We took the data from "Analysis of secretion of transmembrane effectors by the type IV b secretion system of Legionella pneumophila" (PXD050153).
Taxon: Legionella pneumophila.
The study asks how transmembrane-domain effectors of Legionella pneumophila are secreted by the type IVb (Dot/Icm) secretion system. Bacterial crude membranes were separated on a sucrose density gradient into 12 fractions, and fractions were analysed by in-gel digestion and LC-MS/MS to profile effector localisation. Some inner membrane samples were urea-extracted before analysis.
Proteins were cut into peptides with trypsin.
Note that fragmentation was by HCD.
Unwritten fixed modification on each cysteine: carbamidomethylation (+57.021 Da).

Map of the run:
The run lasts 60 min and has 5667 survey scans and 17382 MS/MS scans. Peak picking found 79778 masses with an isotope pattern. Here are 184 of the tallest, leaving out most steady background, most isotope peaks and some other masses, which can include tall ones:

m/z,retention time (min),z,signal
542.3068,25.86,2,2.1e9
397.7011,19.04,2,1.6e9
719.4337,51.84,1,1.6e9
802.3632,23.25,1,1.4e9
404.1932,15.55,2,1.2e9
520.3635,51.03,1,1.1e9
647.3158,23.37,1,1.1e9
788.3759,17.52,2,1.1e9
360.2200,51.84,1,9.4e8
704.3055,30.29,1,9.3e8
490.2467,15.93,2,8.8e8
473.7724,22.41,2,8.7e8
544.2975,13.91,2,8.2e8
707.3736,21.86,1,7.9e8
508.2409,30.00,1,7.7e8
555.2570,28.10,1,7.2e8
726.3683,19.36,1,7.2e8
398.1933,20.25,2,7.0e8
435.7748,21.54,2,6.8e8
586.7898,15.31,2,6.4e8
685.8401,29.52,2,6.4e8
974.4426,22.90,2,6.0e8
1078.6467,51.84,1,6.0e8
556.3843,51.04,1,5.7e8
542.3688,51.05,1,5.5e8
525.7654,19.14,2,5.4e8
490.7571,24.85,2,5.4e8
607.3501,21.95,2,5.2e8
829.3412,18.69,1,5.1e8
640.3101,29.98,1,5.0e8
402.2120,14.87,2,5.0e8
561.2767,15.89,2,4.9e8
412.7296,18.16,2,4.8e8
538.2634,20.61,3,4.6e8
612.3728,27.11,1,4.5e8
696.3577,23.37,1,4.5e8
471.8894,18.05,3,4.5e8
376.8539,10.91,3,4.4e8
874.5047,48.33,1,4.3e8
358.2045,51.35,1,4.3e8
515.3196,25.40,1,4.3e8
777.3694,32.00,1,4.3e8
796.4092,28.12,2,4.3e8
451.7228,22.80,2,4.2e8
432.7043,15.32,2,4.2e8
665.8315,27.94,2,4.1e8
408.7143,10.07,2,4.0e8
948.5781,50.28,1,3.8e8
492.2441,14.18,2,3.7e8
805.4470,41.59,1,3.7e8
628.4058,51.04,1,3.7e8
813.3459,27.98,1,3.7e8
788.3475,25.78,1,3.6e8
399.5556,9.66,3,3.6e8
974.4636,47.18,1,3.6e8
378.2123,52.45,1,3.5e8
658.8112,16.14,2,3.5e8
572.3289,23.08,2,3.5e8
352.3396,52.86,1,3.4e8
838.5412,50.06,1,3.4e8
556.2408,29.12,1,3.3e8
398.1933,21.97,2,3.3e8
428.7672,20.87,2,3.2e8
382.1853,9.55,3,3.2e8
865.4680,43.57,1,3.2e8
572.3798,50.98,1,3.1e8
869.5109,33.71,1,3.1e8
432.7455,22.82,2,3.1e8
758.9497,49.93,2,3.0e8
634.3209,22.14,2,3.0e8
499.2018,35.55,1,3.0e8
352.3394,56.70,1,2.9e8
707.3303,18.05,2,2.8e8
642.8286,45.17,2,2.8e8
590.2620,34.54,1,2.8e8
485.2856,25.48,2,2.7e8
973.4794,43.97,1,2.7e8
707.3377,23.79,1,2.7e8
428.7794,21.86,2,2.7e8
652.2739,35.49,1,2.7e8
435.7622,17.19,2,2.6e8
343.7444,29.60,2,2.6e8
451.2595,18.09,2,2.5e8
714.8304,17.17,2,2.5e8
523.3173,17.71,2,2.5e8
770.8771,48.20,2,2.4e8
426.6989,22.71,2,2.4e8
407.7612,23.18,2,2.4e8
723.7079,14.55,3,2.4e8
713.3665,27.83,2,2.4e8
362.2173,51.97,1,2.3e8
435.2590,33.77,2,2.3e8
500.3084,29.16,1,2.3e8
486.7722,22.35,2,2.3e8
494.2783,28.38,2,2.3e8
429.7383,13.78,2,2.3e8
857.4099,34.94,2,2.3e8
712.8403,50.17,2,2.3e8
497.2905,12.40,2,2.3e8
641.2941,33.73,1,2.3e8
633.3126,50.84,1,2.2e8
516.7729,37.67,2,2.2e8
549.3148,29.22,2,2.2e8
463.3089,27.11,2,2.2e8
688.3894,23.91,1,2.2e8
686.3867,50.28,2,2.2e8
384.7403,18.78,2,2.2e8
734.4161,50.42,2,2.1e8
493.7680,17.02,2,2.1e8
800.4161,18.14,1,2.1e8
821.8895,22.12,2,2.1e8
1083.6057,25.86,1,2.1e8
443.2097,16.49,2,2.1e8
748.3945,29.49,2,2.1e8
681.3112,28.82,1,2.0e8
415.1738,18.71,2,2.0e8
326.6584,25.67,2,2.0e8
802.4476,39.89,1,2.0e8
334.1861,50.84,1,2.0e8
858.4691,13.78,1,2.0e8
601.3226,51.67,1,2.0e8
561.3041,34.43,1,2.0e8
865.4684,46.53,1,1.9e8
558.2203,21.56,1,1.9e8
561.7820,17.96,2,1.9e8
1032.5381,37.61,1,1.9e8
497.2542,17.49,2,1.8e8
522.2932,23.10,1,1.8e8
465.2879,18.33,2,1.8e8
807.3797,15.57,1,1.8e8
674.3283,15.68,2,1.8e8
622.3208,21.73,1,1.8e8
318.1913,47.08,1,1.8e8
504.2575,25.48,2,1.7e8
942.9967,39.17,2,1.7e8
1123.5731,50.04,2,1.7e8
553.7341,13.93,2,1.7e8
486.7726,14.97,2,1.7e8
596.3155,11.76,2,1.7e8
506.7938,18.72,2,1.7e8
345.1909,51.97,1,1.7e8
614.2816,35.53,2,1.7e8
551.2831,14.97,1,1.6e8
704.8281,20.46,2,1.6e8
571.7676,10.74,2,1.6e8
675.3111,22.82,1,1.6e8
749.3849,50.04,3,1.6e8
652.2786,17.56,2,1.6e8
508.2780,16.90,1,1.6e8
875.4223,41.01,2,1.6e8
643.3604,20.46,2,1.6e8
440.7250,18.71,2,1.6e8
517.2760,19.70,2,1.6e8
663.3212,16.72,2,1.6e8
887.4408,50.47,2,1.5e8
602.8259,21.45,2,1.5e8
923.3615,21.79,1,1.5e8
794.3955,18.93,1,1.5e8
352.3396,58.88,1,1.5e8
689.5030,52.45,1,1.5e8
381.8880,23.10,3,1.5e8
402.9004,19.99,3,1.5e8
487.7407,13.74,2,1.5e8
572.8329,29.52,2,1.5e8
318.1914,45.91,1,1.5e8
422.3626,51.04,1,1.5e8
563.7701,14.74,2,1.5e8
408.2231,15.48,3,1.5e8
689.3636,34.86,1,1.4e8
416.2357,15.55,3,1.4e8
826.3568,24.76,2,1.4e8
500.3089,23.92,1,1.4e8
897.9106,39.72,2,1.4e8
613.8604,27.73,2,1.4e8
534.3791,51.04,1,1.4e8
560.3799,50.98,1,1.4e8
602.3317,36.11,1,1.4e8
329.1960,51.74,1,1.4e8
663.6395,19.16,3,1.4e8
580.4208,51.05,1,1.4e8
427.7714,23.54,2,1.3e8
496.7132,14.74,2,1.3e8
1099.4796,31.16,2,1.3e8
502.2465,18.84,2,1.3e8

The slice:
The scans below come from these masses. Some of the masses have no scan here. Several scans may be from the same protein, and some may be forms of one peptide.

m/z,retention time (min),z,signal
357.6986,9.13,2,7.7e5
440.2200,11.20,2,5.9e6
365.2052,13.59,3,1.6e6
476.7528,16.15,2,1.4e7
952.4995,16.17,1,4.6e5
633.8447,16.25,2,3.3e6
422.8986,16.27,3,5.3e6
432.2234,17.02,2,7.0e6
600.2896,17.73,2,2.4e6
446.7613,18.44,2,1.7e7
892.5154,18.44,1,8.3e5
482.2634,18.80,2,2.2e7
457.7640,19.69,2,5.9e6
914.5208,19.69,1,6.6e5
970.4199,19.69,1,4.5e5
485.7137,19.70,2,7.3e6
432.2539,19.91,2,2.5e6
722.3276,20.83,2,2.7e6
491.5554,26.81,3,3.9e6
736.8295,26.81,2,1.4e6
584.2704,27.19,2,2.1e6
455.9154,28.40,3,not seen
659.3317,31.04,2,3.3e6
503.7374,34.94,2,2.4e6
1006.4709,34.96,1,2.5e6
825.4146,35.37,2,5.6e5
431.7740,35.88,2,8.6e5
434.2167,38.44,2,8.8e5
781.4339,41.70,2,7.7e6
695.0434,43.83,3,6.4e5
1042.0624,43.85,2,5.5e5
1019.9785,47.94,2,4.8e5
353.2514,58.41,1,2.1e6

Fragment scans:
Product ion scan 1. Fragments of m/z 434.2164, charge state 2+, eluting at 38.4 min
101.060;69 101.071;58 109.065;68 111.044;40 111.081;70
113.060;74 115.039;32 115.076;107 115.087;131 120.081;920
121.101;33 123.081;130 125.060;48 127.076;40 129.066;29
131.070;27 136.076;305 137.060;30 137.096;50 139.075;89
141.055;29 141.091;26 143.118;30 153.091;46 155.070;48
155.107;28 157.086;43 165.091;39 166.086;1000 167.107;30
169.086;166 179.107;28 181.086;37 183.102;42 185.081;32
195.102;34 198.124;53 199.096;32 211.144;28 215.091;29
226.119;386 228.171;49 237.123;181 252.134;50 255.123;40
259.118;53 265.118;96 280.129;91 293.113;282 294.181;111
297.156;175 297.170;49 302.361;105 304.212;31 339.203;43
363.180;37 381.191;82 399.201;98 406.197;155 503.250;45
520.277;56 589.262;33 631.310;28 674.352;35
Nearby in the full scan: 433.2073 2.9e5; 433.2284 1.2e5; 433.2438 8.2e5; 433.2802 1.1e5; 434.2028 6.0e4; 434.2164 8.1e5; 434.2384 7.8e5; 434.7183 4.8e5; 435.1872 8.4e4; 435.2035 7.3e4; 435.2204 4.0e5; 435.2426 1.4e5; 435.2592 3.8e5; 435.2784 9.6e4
Ranked matches: {"YELPQAF": "90%"}
Source protein: Ribonucleoside-diphosphate reductase (JBJ86_08090, A0A129JNG0)
Fragment matches: 166.086 y1, 120.081 F immonium, 226.119 int. PQ, 136.076 Y immonium, 293.113 b2, 237.123 y2, 297.156 int. PQA, 406.197 b3, 265.118 a2, 101.071 Q immonium, 198.124 int. PQ-CO, 503.250 b4, 339.203 int. LPQ, 211.144 int. LP, 631.310 b5

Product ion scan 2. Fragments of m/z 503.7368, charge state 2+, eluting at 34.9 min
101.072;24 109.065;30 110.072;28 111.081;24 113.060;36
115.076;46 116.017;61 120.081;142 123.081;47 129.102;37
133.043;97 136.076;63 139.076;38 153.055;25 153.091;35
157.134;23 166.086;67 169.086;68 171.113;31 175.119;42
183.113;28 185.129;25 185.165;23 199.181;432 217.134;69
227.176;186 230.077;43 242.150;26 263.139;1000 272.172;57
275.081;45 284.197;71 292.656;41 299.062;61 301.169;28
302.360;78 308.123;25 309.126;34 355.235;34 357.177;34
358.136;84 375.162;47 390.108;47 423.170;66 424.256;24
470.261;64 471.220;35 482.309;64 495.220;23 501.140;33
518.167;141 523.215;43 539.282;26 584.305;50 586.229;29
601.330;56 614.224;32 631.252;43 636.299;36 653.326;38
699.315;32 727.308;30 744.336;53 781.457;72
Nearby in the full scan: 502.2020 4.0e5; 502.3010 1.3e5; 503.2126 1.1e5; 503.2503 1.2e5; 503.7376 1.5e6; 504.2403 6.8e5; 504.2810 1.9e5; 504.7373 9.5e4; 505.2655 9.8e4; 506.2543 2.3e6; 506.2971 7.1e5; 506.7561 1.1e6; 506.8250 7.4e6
Ranked matches: {"ILGADNCPF": "99%"}
Source protein: ATP-grasp domain-containing protein (JBJ86_11905, A0AAN5PKL7)
Fragment matches: 263.139 y2, 199.181 a2, 227.176 b2, 120.081 F immonium, 133.043 C(cam) immonium, 358.136 int. GADN, 284.197 b3, 166.086 y1, 423.170 y3, 470.261 b5, 744.336 b7, 584.305 b6, 390.108 int. DNC, 275.081 int. NC, 230.077 int. DN, 355.235 b4, 357.177 int. LGAD, 171.113 int. LG, 727.308 b7-NH3, 242.150 int. LGA, 495.220 precursor-NH3^2

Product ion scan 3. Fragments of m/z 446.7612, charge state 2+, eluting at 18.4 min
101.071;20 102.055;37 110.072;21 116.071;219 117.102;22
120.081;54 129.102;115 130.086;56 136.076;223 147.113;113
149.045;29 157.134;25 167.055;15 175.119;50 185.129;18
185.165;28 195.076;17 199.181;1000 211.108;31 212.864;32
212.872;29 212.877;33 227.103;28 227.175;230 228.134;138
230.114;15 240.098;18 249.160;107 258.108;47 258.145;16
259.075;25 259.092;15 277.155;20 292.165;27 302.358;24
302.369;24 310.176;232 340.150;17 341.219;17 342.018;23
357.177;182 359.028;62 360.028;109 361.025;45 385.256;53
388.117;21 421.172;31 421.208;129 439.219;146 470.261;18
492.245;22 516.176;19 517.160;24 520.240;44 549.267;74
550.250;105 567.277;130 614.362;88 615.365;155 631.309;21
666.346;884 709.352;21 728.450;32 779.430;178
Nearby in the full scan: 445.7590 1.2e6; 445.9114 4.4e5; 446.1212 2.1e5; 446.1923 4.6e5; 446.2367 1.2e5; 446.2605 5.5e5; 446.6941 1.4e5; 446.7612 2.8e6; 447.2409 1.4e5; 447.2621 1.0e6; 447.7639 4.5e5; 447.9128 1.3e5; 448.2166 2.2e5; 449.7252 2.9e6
Ranked matches: {"LIVQEYK": "99%"}
Source protein: ATP-grasp domain-containing protein (JBJ86_11905, A0AAN5PKL7)
Fragment matches: 199.181 a2, 666.346 y5, 310.176 y2, 227.175 b2, 136.076 Y immonium, 357.177 int. VQE, 779.430 y6, 439.219 y3, 228.134 int. VQ, 567.277 y4, 421.208 y3-H2O, 129.102 y1-H2O, 147.113 y1, 550.250 y4-NH3, 549.267 y4-H2O, 130.086 y1-NH3, 258.108 int. QE, 520.240 int. VQEY, 102.055 E immonium, 421.172 int. QEY, 292.165 y2-H2O, 101.071 Q immonium, 470.261 int. IVQE, 240.098 int. QE-H2O, 341.219 int. IVQ, 230.114 int. QE-CO

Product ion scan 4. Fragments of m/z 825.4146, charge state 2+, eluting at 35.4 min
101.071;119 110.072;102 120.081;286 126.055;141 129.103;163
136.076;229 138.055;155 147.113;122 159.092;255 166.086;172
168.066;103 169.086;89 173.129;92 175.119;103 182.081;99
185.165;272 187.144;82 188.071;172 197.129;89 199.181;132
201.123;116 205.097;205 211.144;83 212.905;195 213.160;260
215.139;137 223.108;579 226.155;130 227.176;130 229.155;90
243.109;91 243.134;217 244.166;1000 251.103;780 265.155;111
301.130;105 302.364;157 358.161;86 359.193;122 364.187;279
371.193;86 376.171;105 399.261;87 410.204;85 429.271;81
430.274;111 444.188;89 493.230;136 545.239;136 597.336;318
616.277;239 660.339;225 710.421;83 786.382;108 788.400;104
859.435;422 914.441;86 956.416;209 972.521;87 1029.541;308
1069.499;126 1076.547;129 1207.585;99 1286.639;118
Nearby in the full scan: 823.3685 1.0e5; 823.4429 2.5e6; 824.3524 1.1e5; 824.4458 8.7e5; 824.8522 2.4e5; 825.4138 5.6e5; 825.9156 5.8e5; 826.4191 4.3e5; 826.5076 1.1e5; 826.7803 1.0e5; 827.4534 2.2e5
Ranked matches: {"SYIEQGIAQGMLDPK": "99%"}
Source protein: Ribonucleoside-diphosphate reductase (JBJ86_08090, A0A129JNG0)
Fragment matches: 244.166 y2, 251.103 b2, 223.108 a2, 859.435 y8, 1029.541 y10, 364.187 b3, 136.076 Y immonium, 660.339 y6, 129.103 y1-H2O, 493.230 b4, 226.155 y2-H2O, 147.113 y1, 359.193 y3, 101.071 Q immonium, 1286.639 y12, 788.400 y7, 972.521 y9, 371.193 int. IEQ

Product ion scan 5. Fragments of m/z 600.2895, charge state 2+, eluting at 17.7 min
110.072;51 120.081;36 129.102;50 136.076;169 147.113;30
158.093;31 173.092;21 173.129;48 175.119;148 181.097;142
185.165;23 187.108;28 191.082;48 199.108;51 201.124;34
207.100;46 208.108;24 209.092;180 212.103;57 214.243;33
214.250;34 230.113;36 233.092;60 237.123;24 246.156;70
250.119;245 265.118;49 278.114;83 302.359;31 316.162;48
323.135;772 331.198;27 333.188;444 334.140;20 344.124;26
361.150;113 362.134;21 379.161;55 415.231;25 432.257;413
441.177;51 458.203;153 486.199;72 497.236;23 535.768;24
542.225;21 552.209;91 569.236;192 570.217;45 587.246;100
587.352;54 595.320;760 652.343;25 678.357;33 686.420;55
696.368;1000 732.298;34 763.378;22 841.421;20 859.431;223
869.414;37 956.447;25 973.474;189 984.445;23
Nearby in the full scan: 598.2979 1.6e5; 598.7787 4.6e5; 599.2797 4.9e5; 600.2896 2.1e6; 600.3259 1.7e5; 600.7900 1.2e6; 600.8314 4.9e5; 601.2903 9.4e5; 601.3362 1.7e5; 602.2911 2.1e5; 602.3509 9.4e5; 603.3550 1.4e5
Ranked matches: {"EPNYTYVSAR": "99%"}
Source protein: Ribonucleoside-diphosphate reductase (JBJ86_08090, A0A129JNG0)
Fragment matches: 696.368 y6, 323.135 b3-H2O, 595.320 y5, 333.188 y3, 432.257 y4, 250.119 int. NY-CO, 859.431 y7, 973.474 y8, 209.092 b2-H2O, 136.076 Y immonium, 175.119 y1, 361.150 int. NYT-H2O, 587.246 b5-H2O, 278.114 int. NY, 486.199 b4-H2O, 246.156 y2, 212.103 int. PN, 379.161 int. NYT, 199.108 a2, 265.118 int. YT, 316.162 y3-NH3, 678.357 y6-H2O, 158.093 y1-NH3, 187.108 int. VS, 956.447 y8-NH3, 415.231 y4-NH3, 237.123 int. YT-CO, 535.768 y9^2, 542.225 int. NYTY, 841.421 y7-H2O

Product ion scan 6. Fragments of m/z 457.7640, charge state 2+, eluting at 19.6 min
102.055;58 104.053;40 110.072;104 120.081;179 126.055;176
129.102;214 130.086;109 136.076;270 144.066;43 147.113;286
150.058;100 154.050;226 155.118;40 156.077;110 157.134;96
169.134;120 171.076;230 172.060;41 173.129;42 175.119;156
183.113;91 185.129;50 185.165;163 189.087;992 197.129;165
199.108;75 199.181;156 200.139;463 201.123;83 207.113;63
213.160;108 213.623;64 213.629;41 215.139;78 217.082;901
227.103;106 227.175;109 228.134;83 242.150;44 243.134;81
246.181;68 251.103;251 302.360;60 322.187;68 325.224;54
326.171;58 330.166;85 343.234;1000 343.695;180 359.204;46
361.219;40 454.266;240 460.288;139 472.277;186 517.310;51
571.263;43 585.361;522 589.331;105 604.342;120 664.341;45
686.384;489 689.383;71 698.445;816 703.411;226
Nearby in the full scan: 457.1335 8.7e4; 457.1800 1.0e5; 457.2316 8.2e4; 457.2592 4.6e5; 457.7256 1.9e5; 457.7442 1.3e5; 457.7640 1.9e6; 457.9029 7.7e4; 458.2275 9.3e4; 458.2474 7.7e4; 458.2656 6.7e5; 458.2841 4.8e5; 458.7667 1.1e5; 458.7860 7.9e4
Ranked matches: {"SEILEPVK": "99%"}
Source protein: Ribonucleoside-diphosphate reductase (JBJ86_08090, A0A129JNG0)
Fragment matches: 343.234 y3, 189.087 a2, 217.082 b2, 698.445 y6, 585.361 y5, 147.113 y1, 454.266 y4-H2O, 129.102 y1-H2O, 472.277 y4, 197.129 int. PV, 199.181 int. IL-CO, 169.134 int. PV-CO, 227.175 int. IL, 130.086 y1-NH3, 227.103 int. EP, 330.166 b3, 243.134 int. EI, 215.139 int. EI-CO, 199.108 int. EP-CO, 246.181 y2, 326.171 int. EPV, 102.055 E immonium, 325.224 y3-H2O

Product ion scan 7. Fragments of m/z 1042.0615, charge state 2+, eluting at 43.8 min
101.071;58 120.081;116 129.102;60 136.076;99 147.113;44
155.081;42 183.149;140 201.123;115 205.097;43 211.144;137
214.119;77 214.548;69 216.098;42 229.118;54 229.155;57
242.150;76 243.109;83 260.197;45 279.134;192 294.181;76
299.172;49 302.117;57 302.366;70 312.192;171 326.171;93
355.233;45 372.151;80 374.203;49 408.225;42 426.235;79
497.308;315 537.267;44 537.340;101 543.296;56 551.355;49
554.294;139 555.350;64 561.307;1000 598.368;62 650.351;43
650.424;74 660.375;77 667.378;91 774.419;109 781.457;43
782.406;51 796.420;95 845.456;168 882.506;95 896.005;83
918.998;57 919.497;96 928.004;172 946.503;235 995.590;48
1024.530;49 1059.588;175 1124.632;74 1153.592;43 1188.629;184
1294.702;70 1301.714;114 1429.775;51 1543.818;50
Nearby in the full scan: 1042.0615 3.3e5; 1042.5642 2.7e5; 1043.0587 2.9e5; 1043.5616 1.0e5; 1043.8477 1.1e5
Ranked matches: {"DIPLTNQLELTANVPGM[Oxidation]LK": "98%"}
Source protein: Ribonucleoside-diphosphate reductase (JBJ86_08090, A0A129JNG0)
Fragment matches: 561.307 y5, 497.308 y5-CH4SO, 946.503 y9, 1188.629 y11, 1059.588 y10, 928.004 y17^2, 312.192 int. PLT, 845.456 y8, 183.149 int. IP-CO, 554.294 int. PLTNQ, 211.144 int. IP, 201.123 a2, 1301.714 y12, 774.419 y7, 919.497 y17-NH3^2, 882.506 y9-CH4SO, 326.171 b3, 667.378 int. PLTNQL, 243.109 int. NQ, 896.005 y17-CH4SO^2, 426.235 int. PLTN, 214.119 int. NV, 660.375 y6, 242.150 int. QL, 294.181 int. PLT-H2O, 1124.632 y11-CH4SO, 129.102 y1-H2O, 101.071 Q immonium, 302.117 int. PGM[Oxidation], 918.998 y17-H2O^2, 229.118 b2, 1429.775 y13, 782.406 b7, 1543.818 y14, 1024.530 b9, 995.590 y10-CH4SO, 260.197 y2, 147.113 y1, 781.457 y8-CH4SO, 155.081 int. PG, 216.098 int. TN

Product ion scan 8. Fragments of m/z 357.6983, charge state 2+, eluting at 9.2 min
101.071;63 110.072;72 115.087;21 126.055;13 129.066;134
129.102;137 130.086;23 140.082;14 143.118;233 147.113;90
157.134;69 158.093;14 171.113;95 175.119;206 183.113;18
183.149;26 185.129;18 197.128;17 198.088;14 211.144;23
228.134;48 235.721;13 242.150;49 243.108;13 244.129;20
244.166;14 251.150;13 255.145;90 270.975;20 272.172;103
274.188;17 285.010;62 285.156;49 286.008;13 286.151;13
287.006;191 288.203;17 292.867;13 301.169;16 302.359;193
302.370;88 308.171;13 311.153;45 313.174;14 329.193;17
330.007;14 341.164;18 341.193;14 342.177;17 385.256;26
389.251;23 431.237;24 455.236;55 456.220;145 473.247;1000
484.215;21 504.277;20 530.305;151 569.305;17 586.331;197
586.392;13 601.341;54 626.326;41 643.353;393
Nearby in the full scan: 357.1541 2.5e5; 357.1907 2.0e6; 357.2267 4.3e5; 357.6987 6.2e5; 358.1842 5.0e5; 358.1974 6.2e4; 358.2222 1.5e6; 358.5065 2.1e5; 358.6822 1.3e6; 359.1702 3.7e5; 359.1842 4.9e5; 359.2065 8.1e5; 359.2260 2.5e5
Ranked matches: {"AGLNSPR": "85%", "other": "15%"}
Source protein: ATP-grasp domain-containing protein (JBJ86_11905, A0AAN5PKL7)
Fragment matches: 473.247 y4, 643.353 y6, 143.118 int. GL-CO, 175.119 y1, 586.331 y5, 456.220 y4-NH3, 129.066 b2, 272.172 y2, 171.113 int. GL, 255.145 y2-NH3, 101.071 a2, 455.236 y4-H2O, 242.150 b3, 285.156 y5-NH3^2, 228.134 int. LN, 626.326 y6-NH3, 569.305 y5-NH3, 342.177 y3-NH3, 158.093 y1-NH3, 313.174 y6-H2O^2, 341.193 y3-H2O

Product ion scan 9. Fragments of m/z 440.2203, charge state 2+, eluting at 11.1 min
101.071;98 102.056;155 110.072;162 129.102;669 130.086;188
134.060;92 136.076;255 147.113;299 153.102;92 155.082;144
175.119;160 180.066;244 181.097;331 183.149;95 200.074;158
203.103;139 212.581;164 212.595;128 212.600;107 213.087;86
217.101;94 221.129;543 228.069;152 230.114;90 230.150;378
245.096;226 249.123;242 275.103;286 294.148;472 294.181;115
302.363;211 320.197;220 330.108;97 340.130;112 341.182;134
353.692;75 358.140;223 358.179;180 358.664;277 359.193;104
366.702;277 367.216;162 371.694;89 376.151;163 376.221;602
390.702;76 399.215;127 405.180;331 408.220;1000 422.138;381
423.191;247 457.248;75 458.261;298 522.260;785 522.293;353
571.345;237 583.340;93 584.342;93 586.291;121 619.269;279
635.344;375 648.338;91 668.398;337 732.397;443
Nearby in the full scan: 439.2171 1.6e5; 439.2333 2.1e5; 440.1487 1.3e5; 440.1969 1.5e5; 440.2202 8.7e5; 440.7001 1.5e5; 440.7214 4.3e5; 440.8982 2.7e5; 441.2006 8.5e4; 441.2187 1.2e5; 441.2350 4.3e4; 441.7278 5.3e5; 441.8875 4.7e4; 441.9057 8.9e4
Ranked matches: {"M[Oxidation]PLVEM[Oxidation]K": "99%"}
Source protein: ATP-grasp domain-containing protein (JBJ86_11905, A0AAN5PKL7)
Fragment matches: 408.220 precursor-CH4SO^2, 522.260 y4, 129.102 y1-H2O, 294.148 y2, 732.397 y6, 230.150 y2-CH4SO, 635.344 y5, 522.293 b5-CH4SO, 668.398 y6-CH4SO, 181.097 b2-CH4SO, 405.180 y3-H2O, 147.113 y1, 458.261 y4-CH4SO, 366.702 y6^2, 423.191 y3, 571.345 y5-CH4SO, 245.096 b2, 130.086 y1-NH3, 358.179 b3, 376.151 int. VEM[Oxidation], 102.056 E immonium, 586.291 b5, 294.181 b3-CH4SO, 359.193 y3-CH4SO, 217.101 a2, 457.248 b4

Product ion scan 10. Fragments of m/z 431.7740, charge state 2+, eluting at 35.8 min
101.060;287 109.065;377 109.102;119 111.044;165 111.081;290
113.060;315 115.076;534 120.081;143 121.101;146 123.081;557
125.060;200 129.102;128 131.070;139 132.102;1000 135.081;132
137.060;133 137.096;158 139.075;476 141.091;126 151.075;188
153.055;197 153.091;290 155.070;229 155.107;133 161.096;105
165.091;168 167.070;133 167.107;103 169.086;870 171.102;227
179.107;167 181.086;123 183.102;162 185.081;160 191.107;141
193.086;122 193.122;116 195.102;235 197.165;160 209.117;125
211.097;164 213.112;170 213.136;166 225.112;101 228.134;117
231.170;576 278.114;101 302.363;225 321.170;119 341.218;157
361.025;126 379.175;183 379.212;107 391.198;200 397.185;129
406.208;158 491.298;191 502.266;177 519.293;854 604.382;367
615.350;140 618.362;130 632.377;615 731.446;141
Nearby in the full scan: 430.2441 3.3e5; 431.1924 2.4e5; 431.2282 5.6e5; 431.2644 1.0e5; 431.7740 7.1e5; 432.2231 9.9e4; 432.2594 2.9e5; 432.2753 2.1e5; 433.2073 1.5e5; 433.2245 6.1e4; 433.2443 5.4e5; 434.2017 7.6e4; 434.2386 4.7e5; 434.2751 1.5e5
Ranked matches: {"KYNIIVL": "90%"}
Source protein: ATP-grasp domain-containing protein (JBJ86_11905, A0AAN5PKL7)
Fragment matches: 132.102 y1, 519.293 b4, 632.377 b5, 231.170 y2, 604.382 a5, 391.198 int. YNI, 491.298 a4, 502.266 b4-NH3, 406.208 b3, 341.218 int. NII, 731.446 b6, 615.350 b5-NH3

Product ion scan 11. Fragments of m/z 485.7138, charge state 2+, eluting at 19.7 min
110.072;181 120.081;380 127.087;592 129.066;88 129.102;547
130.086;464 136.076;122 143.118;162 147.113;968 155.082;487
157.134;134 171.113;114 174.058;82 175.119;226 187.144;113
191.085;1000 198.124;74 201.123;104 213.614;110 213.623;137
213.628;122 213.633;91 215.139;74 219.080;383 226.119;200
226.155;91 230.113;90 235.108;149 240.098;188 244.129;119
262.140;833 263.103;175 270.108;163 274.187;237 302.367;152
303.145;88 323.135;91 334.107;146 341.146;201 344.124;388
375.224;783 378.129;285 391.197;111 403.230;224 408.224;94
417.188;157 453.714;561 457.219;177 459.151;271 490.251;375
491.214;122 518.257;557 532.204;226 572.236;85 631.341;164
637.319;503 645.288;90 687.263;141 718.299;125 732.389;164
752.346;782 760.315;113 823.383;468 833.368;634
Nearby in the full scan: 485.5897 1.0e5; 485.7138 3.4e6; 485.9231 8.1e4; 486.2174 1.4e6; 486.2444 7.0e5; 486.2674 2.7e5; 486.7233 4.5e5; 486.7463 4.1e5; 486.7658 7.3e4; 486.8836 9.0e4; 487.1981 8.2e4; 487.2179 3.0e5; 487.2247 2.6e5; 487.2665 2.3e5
Ranked matches: {"M[Oxidation]ADFDLDK": "99%"}
Source protein: Ribonucleoside-diphosphate reductase (JBJ86_08090, A0A129JNG0)
Fragment matches: 191.085 a2, 147.113 y1, 262.140 y2, 375.224 y3, 752.346 y6, 453.714 precursor-CH4SO^2, 129.102 y1-H2O, 637.319 y5, 155.082 b2-CH4SO, 823.383 y7, 130.086 y1-NH3, 219.080 b2, 120.081 F immonium, 490.251 y4, 378.129 int. DFD, 532.204 b5-CH4SO, 263.103 int. DF, 270.108 b3-CH4SO, 235.108 int. DF-CO, 334.107 b3, 491.214 int. DFDL, 244.129 y2-H2O, 760.315 b7-CH4SO, 645.288 b6-CH4SO

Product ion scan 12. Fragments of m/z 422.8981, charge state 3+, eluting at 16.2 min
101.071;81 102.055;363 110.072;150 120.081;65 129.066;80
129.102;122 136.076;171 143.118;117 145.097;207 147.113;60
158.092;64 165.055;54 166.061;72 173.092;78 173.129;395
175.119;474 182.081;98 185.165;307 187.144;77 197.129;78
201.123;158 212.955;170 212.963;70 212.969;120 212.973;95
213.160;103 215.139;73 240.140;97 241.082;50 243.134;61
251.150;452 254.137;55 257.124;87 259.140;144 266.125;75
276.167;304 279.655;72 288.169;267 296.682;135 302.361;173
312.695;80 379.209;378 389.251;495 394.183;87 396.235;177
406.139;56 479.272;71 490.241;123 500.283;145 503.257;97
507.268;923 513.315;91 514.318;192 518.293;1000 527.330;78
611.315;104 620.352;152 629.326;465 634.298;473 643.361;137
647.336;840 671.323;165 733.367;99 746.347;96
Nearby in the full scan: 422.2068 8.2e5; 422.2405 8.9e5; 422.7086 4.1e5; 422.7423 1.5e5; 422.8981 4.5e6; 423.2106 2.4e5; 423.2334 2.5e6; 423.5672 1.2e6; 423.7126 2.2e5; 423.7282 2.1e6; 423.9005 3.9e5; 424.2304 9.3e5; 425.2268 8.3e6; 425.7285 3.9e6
Ranked matches: {"IHQQIEELTR": "99%"}
Source protein: Ribonucleoside-diphosphate reductase (JBJ86_08090, A0A129JNG0)
Fragment matches: 518.293 y4, 507.268 b4, 647.336 y5, 389.251 y3, 175.119 y1, 629.326 y5-H2O, 251.150 b2, 379.209 b3, 102.055 E immonium, 276.167 y2, 620.352 b5, 110.072 H immonium, 500.283 y4-H2O, 259.140 y2-NH3, 490.241 b4-NH3, 394.183 int. HQQ, 257.124 int. QQ, 101.071 Q immonium, 197.129 int. LT-H2O, 187.144 int. LT-CO, 266.125 int. HQ, 215.139 int. LT, 479.272 a4, 158.092 y1-NH3, 243.134 int. IE, 254.137 b4^2

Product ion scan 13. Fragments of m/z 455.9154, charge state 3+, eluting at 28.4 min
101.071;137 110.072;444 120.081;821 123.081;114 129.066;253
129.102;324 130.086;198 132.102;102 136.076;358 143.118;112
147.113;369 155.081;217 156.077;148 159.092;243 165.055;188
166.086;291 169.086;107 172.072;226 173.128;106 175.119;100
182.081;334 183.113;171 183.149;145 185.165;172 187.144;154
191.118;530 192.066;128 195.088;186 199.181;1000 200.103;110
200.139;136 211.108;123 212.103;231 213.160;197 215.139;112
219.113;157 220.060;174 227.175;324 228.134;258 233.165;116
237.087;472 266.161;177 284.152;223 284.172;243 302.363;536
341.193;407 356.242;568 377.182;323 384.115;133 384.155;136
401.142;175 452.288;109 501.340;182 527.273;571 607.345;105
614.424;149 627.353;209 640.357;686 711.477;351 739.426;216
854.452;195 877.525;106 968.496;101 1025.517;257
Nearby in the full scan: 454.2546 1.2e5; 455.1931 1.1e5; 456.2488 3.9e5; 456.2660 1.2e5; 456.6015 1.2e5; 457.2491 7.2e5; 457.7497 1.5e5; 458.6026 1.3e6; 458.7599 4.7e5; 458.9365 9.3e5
Ranked matches: {"ILNGNDVLWGHK": "99%"}
Source protein: ATP-grasp domain-containing protein (JBJ86_11905, A0AAN5PKL7)
Fragment matches: 199.181 a2, 640.357 y5, 527.273 y4, 110.072 H immonium, 341.193 y3, 147.113 y1, 129.102 y1-H2O, 227.175 b2, 1025.517 y9, 159.092 W immonium, 284.172 y2, 739.426 y6, 130.086 y1-NH3, 854.452 y7, 266.161 y2-H2O, 401.142 int. NGND, 968.496 y8

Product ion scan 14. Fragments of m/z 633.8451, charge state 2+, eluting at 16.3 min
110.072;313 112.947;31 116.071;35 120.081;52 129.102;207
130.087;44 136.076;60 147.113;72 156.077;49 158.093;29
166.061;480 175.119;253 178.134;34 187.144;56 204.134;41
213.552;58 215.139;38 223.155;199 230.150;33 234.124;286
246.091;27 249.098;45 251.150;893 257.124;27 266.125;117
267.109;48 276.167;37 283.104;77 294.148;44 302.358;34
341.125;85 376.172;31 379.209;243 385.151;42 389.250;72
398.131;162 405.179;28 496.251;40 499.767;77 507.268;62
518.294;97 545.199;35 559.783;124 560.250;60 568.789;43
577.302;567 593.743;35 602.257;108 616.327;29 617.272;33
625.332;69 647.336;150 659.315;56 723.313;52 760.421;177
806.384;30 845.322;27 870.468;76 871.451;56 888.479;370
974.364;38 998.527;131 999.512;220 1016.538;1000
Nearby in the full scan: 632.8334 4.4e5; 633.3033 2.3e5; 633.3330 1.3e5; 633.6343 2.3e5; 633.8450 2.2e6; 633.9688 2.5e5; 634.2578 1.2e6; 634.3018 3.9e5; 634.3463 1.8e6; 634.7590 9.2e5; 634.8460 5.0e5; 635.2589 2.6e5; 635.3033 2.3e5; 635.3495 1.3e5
Same neutral mass as scan 12, at another charge and at about the same time. Shared peaks include scan 12's b2, b3, b4, y1, y2, y3, y4 and y5.
Ranked matches: {"IHQQIEELTR": "99%"}
Source protein: Ribonucleoside-diphosphate reductase (JBJ86_08090, A0A129JNG0)
Fragment matches: 1016.538 y8, 251.150 b2, 577.302 y9^2, 888.479 y7, 110.072 H immonium, 175.119 y1, 379.209 b3, 999.512 y8-NH3, 223.155 a2, 760.421 y6, 647.336 y5, 998.527 y8-H2O, 266.125 int. HQ, 518.294 y4, 499.767 y8-H2O^2, 870.468 y7-H2O, 389.250 y3, 625.332 precursor-NH3^2, 507.268 b4, 871.451 y7-NH3, 187.144 int. LT-CO, 568.789 y9-NH3^2, 215.139 int. LT, 276.167 y2, 158.093 y1-NH3, 257.124 int. QQ

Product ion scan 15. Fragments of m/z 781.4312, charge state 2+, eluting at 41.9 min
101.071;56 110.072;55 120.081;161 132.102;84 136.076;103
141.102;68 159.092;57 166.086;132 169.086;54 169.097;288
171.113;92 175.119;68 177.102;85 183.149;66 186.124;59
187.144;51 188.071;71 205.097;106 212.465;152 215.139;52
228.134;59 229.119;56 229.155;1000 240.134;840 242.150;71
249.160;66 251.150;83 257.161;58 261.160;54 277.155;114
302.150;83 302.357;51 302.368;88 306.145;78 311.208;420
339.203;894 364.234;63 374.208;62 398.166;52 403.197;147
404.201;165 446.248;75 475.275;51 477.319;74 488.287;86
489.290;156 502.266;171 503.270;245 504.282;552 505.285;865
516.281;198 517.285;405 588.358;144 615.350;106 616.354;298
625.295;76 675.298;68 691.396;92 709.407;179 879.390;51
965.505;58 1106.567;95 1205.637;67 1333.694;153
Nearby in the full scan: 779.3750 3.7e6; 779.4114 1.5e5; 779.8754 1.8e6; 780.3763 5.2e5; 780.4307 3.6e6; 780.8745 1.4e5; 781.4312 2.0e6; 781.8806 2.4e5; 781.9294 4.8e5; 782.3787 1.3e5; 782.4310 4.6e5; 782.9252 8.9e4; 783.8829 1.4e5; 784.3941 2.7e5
Ranked matches: {"HLLITMPNGEVQPL": "90%"}
Source protein: Ribonucleoside-diphosphate reductase (JBJ86_08090, A0A129JNG0)
Fragment matches: 229.155 y2, 339.203 y3-H2O, 709.407 b6, 1333.694 b12, 1106.567 b10, 691.396 b6-H2O, 132.102 y1, 251.150 b2, 477.319 b4, 1205.637 b11, 364.234 b3, 101.071 Q immonium, 110.072 H immonium

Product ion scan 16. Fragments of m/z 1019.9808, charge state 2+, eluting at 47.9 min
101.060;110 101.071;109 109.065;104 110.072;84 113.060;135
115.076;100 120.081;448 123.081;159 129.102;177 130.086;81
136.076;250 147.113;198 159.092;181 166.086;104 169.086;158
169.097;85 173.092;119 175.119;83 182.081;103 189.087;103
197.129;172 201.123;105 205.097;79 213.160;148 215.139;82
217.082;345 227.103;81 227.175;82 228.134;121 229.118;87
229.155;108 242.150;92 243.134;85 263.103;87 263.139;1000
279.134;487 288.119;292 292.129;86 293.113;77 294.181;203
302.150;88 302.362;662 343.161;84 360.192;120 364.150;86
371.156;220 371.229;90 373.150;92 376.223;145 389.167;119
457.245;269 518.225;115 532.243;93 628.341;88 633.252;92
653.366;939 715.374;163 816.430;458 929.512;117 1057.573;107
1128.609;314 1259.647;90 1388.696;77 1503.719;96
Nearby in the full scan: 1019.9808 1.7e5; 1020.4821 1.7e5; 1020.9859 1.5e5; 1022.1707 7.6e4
Ranked matches: {"SEATFDEMAQIYPVYFK": "99%"}
Source protein: Ribonucleoside-diphosphate reductase (JBJ86_08090, A0A129JNG0)
Fragment matches: 263.139 int. VY, 653.366 y5, 816.430 y6, 120.081 F immonium, 217.082 b2, 1128.609 y9, 288.119 b3, 457.245 y3, 136.076 Y immonium, 371.156 b4-H2O, 294.181 y2, 147.113 y1, 129.102 y1-H2O, 197.129 int. PV, 360.192 int. YPV, 389.167 b4, 173.092 int. AT, 929.512 y7, 518.225 b5-H2O, 101.071 Q immonium, 1057.573 y8, 189.087 a2, 1503.719 y12, 633.252 b6-H2O, 242.150 int. QI, 1259.647 y10, 263.103 int. FD, 364.150 int. TFD, 130.086 y1-NH3, 1388.696 y11

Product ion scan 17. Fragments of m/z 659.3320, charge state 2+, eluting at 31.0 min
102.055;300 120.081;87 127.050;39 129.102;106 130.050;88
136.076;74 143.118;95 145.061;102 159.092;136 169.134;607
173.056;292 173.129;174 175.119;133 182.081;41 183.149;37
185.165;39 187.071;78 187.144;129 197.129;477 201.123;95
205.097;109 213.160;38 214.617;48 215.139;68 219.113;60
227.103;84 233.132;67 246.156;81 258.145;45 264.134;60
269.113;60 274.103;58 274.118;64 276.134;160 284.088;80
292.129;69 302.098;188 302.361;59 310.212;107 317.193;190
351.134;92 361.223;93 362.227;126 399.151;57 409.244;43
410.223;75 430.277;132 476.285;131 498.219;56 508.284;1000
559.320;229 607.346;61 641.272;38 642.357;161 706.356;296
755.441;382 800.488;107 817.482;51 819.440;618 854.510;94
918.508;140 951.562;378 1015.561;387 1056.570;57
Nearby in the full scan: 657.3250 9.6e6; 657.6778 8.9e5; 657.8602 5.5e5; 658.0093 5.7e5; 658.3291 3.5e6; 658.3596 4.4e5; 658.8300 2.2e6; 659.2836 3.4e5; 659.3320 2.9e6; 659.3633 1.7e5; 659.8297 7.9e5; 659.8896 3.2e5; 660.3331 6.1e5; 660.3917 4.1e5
Ranked matches: {"DGEPVLM[Oxidation]EIAAR at M+1": "99%"}
Source protein: ATP-grasp domain-containing protein (JBJ86_11905, A0AAN5PKL7)
Fragment matches: 508.284 y9^2, 819.440 y7, 169.134 int. PV-CO, 197.129 int. PV, 1015.561 y9, 755.441 y7-CH4SO, 951.562 y9-CH4SO, 102.055 E immonium, 706.356 y6, 173.056 b2, 559.320 y5, 317.193 y3, 302.098 b3, 642.357 y6-CH4SO, 918.508 y8, 175.119 y1, 430.277 y4, 476.285 y9-CH4SO^2, 310.212 int. PVL, 145.061 a2, 854.510 y8-CH4SO, 227.103 int. EP, 246.156 y2, 284.088 b3-H2O, 187.071 int. GE, 410.223 y7^2, 274.103 a3, 399.151 b4, 498.219 b5, 185.165 int. VL-CO, 213.160 int. VL

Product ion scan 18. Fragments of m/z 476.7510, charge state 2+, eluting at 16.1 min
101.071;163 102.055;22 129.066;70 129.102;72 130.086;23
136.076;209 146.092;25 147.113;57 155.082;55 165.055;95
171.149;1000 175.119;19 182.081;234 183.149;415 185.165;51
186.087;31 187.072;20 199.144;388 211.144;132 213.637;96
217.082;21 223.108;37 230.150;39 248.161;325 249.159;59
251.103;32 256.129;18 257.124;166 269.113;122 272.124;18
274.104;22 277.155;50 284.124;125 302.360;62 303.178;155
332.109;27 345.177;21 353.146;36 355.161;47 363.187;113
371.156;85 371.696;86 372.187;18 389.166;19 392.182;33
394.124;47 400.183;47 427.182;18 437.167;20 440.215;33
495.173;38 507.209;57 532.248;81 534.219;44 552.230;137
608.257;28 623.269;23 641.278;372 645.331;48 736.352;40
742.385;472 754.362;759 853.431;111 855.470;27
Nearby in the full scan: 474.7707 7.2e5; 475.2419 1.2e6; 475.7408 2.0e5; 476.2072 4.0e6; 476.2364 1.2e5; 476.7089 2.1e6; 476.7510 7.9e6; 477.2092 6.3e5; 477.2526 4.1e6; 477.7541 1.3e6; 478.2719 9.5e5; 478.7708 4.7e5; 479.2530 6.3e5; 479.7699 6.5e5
Ranked matches: {"VVIYDDTK": "90%"}
Source protein: Ribonucleoside-diphosphate reductase (JBJ86_08090, A0A129JNG0)
Fragment matches: 171.149 a2, 754.362 y6, 199.144 b2, 641.278 y5, 248.161 y2, 136.076 Y immonium, 363.187 y3, 853.431 y7, 129.102 y1-H2O, 249.159 int. IY-CO, 147.113 y1, 507.209 int. IYDD, 277.155 int. IY, 394.124 int. YDD, 736.352 y6-H2O, 230.150 y2-H2O, 495.173 int. YDDT, 392.182 int. IYD, 332.109 int. DDT, 130.086 y1-NH3, 623.269 y5-H2O, 217.082 int. DT, 345.177 y3-H2O

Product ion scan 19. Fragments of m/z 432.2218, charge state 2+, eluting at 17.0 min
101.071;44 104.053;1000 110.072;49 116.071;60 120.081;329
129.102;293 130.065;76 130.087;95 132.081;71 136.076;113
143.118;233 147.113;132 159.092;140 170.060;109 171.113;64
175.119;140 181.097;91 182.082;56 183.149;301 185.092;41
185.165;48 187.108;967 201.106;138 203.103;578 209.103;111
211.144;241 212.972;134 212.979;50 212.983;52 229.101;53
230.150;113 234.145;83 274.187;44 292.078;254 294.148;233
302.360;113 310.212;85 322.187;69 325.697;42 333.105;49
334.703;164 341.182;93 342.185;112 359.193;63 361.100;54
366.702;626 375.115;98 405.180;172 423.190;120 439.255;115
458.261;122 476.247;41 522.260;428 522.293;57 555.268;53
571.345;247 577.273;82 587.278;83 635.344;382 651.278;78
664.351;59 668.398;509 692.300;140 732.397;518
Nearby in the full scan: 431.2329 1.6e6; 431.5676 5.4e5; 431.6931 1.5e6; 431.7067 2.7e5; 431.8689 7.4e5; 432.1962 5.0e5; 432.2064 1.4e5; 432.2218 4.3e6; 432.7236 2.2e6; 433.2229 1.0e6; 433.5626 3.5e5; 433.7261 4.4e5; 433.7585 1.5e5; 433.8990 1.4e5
Relative to scan 9, the neutral mass is about 16.00 Da lighter. Shared peaks include that scan's y1, y2, y3, y4, y5, y6 and y6^2. Moved by the same mass: that scan's b2 to 229.101, b3 to 342.185.
Ranked matches: {"MPLVEM[Oxidation]K": "99%"}
Source protein: ATP-grasp domain-containing protein (JBJ86_11905, A0AAN5PKL7)
Fragment matches: 104.053 M immonium, 366.702 y6^2, 732.397 y6, 668.398 y6-CH4SO, 522.260 y4, 635.344 y5, 129.102 y1-H2O, 571.345 y5-CH4SO, 294.148 y2, 405.180 y3-H2O, 334.703 y6-CH4SO^2, 201.106 a2, 147.113 y1, 458.261 y4-CH4SO, 423.190 y3, 439.255 int. PLVE, 230.150 y2-CH4SO, 342.185 b3, 130.087 y1-NH3, 310.212 int. PLV, 359.193 y3-CH4SO, 229.101 b2

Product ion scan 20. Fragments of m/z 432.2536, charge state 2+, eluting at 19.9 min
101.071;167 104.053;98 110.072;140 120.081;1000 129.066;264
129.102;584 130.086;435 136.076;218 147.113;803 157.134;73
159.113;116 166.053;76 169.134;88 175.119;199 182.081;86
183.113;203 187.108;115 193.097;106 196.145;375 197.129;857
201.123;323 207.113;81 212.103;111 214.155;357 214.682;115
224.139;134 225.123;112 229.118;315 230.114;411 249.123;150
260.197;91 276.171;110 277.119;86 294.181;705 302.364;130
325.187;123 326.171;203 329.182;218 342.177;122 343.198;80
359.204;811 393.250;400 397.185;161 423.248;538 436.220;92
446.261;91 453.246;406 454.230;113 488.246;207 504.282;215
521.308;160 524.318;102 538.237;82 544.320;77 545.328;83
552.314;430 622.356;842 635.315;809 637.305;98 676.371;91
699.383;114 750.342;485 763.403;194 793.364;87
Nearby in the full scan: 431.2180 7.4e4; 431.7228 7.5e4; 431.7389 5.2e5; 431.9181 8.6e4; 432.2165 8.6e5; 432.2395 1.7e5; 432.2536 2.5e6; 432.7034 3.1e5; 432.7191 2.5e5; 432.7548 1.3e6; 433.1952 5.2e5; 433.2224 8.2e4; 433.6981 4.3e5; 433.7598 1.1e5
Ranked matches: {"QITQVFK": "99%"}
Source protein: Ribonucleoside-diphosphate reductase (JBJ86_08090, A0A129JNG0)
Fragment matches: 120.081 F immonium, 622.356 y5, 147.113 y1, 294.181 y2, 129.102 y1-H2O, 423.248 precursor-H2O^2, 130.086 y1-NH3, 552.314 b5-H2O, 230.114 int. TQ, 453.246 b4-H2O, 393.250 y3, 214.155 a2, 329.182 int. TQV, 504.282 y4-NH3, 326.171 b3-NH3, 101.071 a1, 521.308 y4, 224.139 b2-H2O, 325.187 b3-H2O, 699.383 b6-H2O, 454.230 b4-NH3, 225.123 b2-NH3, 212.103 int. TQ-H2O, 276.171 y2-H2O, 343.198 b3

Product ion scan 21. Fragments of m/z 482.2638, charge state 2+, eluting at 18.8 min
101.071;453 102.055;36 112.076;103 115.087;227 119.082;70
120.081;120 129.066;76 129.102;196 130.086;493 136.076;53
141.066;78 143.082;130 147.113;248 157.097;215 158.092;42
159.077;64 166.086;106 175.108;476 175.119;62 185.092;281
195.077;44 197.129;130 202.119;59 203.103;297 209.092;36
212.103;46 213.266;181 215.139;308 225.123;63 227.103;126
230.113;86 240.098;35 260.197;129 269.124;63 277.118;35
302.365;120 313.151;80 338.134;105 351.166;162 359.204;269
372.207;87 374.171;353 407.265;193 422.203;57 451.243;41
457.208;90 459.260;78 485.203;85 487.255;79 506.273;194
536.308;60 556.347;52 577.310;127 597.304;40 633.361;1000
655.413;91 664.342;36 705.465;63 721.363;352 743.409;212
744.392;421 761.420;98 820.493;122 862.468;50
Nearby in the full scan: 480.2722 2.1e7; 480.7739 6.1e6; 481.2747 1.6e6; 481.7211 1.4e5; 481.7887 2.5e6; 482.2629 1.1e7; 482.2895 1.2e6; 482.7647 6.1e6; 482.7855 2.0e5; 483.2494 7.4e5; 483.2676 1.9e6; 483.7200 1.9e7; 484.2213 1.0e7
Ranked matches: {"TTQPEFIK": "99%"}
Source protein: ATP-grasp domain-containing protein (JBJ86_11905, A0AAN5PKL7)
Fragment matches: 633.361 y5, 130.086 y1-NH3, 175.108 a2, 101.071 Q immonium, 744.392 y6-NH3, 374.171 int. PEF, 203.103 b2, 185.092 b2-H2O, 147.113 y1, 743.409 y6-H2O, 129.102 y1-H2O, 407.265 y3, 260.197 y2, 227.103 int. PE, 120.081 F immonium, 761.420 y6, 372.207 y6-H2O^2, 230.113 int. TQ, 313.151 b3-H2O, 487.255 int. PEFI, 536.308 y4, 202.119 int. TQ-CO, 862.468 y7, 212.103 int. TQ-H2O, 209.092 int. PE-H2O, 102.055 E immonium, 277.118 int. EF

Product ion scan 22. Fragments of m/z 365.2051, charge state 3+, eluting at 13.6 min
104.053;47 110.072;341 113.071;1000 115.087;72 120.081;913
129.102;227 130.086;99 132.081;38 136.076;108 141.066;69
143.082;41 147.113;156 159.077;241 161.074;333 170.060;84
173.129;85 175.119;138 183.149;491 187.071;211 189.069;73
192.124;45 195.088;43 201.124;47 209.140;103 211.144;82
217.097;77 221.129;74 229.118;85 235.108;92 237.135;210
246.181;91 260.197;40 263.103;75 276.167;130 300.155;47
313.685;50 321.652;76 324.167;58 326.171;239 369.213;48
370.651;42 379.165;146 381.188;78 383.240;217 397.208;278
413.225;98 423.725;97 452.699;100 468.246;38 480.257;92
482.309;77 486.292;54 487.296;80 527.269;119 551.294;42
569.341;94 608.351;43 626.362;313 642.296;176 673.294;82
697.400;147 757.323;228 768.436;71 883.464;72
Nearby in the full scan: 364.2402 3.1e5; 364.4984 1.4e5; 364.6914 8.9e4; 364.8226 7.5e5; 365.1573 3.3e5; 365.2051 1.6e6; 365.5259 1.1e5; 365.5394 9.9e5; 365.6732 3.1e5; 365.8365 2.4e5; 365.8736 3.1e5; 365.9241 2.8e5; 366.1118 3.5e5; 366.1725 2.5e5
Ranked matches: {"PIDAAGSVHVK": "99%"}
Source protein: ATP-grasp domain-containing protein (JBJ86_11905, A0AAN5PKL7)
Fragment matches: 183.149 a2, 110.072 H immonium, 626.362 y6, 397.208 b4, 326.171 b3, 129.102 y1-H2O, 383.240 y3, 147.113 y1, 697.400 y7, 276.167 y5-H2O^2, 130.086 y1-NH3, 569.341 y5, 246.181 y2, 211.144 b2, 381.188 int. GSVH, 482.309 y4, 883.464 y9, 768.436 y8, 324.167 int. SVH, 313.685 y6^2, 369.213 a4, 300.155 int. IDA, 192.124 y3^2, 608.351 y6-H2O, 468.246 b5

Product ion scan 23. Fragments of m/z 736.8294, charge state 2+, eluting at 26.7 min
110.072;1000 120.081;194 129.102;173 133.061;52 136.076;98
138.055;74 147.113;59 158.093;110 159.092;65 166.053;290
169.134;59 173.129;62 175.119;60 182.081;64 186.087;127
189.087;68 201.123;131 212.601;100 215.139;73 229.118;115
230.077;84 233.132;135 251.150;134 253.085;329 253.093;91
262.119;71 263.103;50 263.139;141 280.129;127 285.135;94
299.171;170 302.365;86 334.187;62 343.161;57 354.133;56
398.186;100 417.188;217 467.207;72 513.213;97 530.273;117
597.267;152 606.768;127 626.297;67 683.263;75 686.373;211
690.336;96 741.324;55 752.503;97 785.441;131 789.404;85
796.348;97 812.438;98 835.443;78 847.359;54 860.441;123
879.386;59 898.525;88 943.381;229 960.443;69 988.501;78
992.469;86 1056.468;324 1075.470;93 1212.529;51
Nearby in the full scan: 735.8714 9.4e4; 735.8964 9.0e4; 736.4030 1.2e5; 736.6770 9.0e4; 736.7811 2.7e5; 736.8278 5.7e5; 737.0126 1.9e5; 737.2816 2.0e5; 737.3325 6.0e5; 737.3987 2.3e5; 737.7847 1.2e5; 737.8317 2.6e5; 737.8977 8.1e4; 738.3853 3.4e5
Ranked matches: {"M[Oxidation]LHDIDSDIHFN": "99%"}
Source protein: ATP-grasp domain-containing protein (JBJ86_11905, A0AAN5PKL7)
Fragment matches: 110.072 H immonium, 1056.468 b9, 943.381 b8, 417.188 y3, 120.081 F immonium, 597.267 b10^2, 233.132 a2, 251.150 int. LH, 201.123 int. DI-CO, 280.129 y2, 606.768 y10^2, 530.273 y4, 229.118 int. DI, 398.186 b3, 513.213 b4, 285.135 int. HF, 1075.470 y9, 253.093 int. HD, 992.469 b9-CH4SO, 262.119 y2-H2O, 960.443 y8, 626.297 b5, 334.187 b3-CH4SO, 879.386 b8-CH4SO, 741.324 b6, 847.359 y7, 133.061 y1, 1212.529 y10, 263.103 y2-NH3

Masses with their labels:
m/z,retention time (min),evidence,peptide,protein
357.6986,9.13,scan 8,AGLNSPR,ATP-grasp domain-containing protein (A0AAN5PKL7)
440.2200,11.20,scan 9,M[Oxidation]PLVEM[Oxidation]K,ATP-grasp domain-containing protein (A0AAN5PKL7)
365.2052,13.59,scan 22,PIDAAGSVHVK,ATP-grasp domain-containing protein (A0AAN5PKL7)
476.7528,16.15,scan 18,VVIYDDTK,Ribonucleoside-diphosphate reductase (A0A129JNG0)
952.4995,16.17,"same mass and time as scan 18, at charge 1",VVIYDDTK,Ribonucleoside-diphosphate reductase (A0A129JNG0)
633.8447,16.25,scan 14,IHQQIEELTR,Ribonucleoside-diphosphate reductase (A0A129JNG0)
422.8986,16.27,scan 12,IHQQIEELTR,Ribonucleoside-diphosphate reductase (A0A129JNG0)
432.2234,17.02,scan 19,MPLVEM[Oxidation]K,ATP-grasp domain-containing protein (A0AAN5PKL7)
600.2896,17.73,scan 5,EPNYTYVSAR,Ribonucleoside-diphosphate reductase (A0A129JNG0)
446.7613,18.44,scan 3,LIVQEYK,ATP-grasp domain-containing protein (A0AAN5PKL7)
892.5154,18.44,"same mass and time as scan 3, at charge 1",LIVQEYK,ATP-grasp domain-containing protein (A0AAN5PKL7)
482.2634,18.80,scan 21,TTQPEFIK,ATP-grasp domain-containing protein (A0AAN5PKL7)
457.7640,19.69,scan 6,SEILEPVK,Ribonucleoside-diphosphate reductase (A0A129JNG0)
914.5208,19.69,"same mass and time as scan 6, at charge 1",SEILEPVK,Ribonucleoside-diphosphate reductase (A0A129JNG0)
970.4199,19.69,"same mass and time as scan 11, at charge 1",M[Oxidation]ADFDLDK,Ribonucleoside-diphosphate reductase (A0A129JNG0)
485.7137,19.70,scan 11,M[Oxidation]ADFDLDK,Ribonucleoside-diphosphate reductase (A0A129JNG0)
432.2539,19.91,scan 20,QITQVFK,Ribonucleoside-diphosphate reductase (A0A129JNG0)
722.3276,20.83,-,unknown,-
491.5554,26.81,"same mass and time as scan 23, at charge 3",M[Oxidation]LHDIDSDIHFN,ATP-grasp domain-containing protein (A0AAN5PKL7)
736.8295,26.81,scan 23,M[Oxidation]LHDIDSDIHFN,ATP-grasp domain-containing protein (A0AAN5PKL7)
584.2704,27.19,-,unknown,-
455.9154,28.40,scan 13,ILNGNDVLWGHK,ATP-grasp domain-containing protein (A0AAN5PKL7)
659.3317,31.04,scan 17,DGEPVLM[Oxidation]EIAAR at M+1,ATP-grasp domain-containing protein (A0AAN5PKL7)
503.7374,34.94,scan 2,ILGADNCPF,ATP-grasp domain-containing protein (A0AAN5PKL7)
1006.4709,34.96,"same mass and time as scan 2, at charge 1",ILGADNCPF,ATP-grasp domain-containing protein (A0AAN5PKL7)
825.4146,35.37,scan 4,SYIEQGIAQGMLDPK,Ribonucleoside-diphosphate reductase (A0A129JNG0)
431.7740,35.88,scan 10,KYNIIVL,ATP-grasp domain-containing protein (A0AAN5PKL7)
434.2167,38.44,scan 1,YELPQAF,Ribonucleoside-diphosphate reductase (A0A129JNG0)
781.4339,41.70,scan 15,HLLITMPNGEVQPL,Ribonucleoside-diphosphate reductase (A0A129JNG0)
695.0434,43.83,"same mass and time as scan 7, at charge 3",DIPLTNQLELTANVPGM[Oxidation]LK,Ribonucleoside-diphosphate reductase (A0A129JNG0)
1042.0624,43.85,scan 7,DIPLTNQLELTANVPGM[Oxidation]LK,Ribonucleoside-diphosphate reductase (A0A129JNG0)
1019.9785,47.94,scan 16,SEATFDEMAQIYPVYFK,Ribonucleoside-diphosphate reductase (A0A129JNG0)
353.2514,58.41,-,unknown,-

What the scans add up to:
- Scans 1, 4, 5, 6, 7, 11, 12, 14, 15, 16, 18 and 20: 11 peptides of Ribonucleoside-diphosphate reductase (JBJ86_08090, A0A129JNG0). These scans cover residues 2-28, 36-43, 66-82, 141-154, 210-219, 237-276 and 310-316 of its 942 residues.
- Scans 2, 3, 8, 9, 10, 13, 17, 19, 21, 22 and 23: 10 peptides of ATP-grasp domain-containing protein (JBJ86_11905, A0AAN5PKL7). These scans cover residues 51-65, 94-100, 191-197, 222-232, 247-258, 330-338, 347-358, 389-395 and 465-476 of its 476 residues.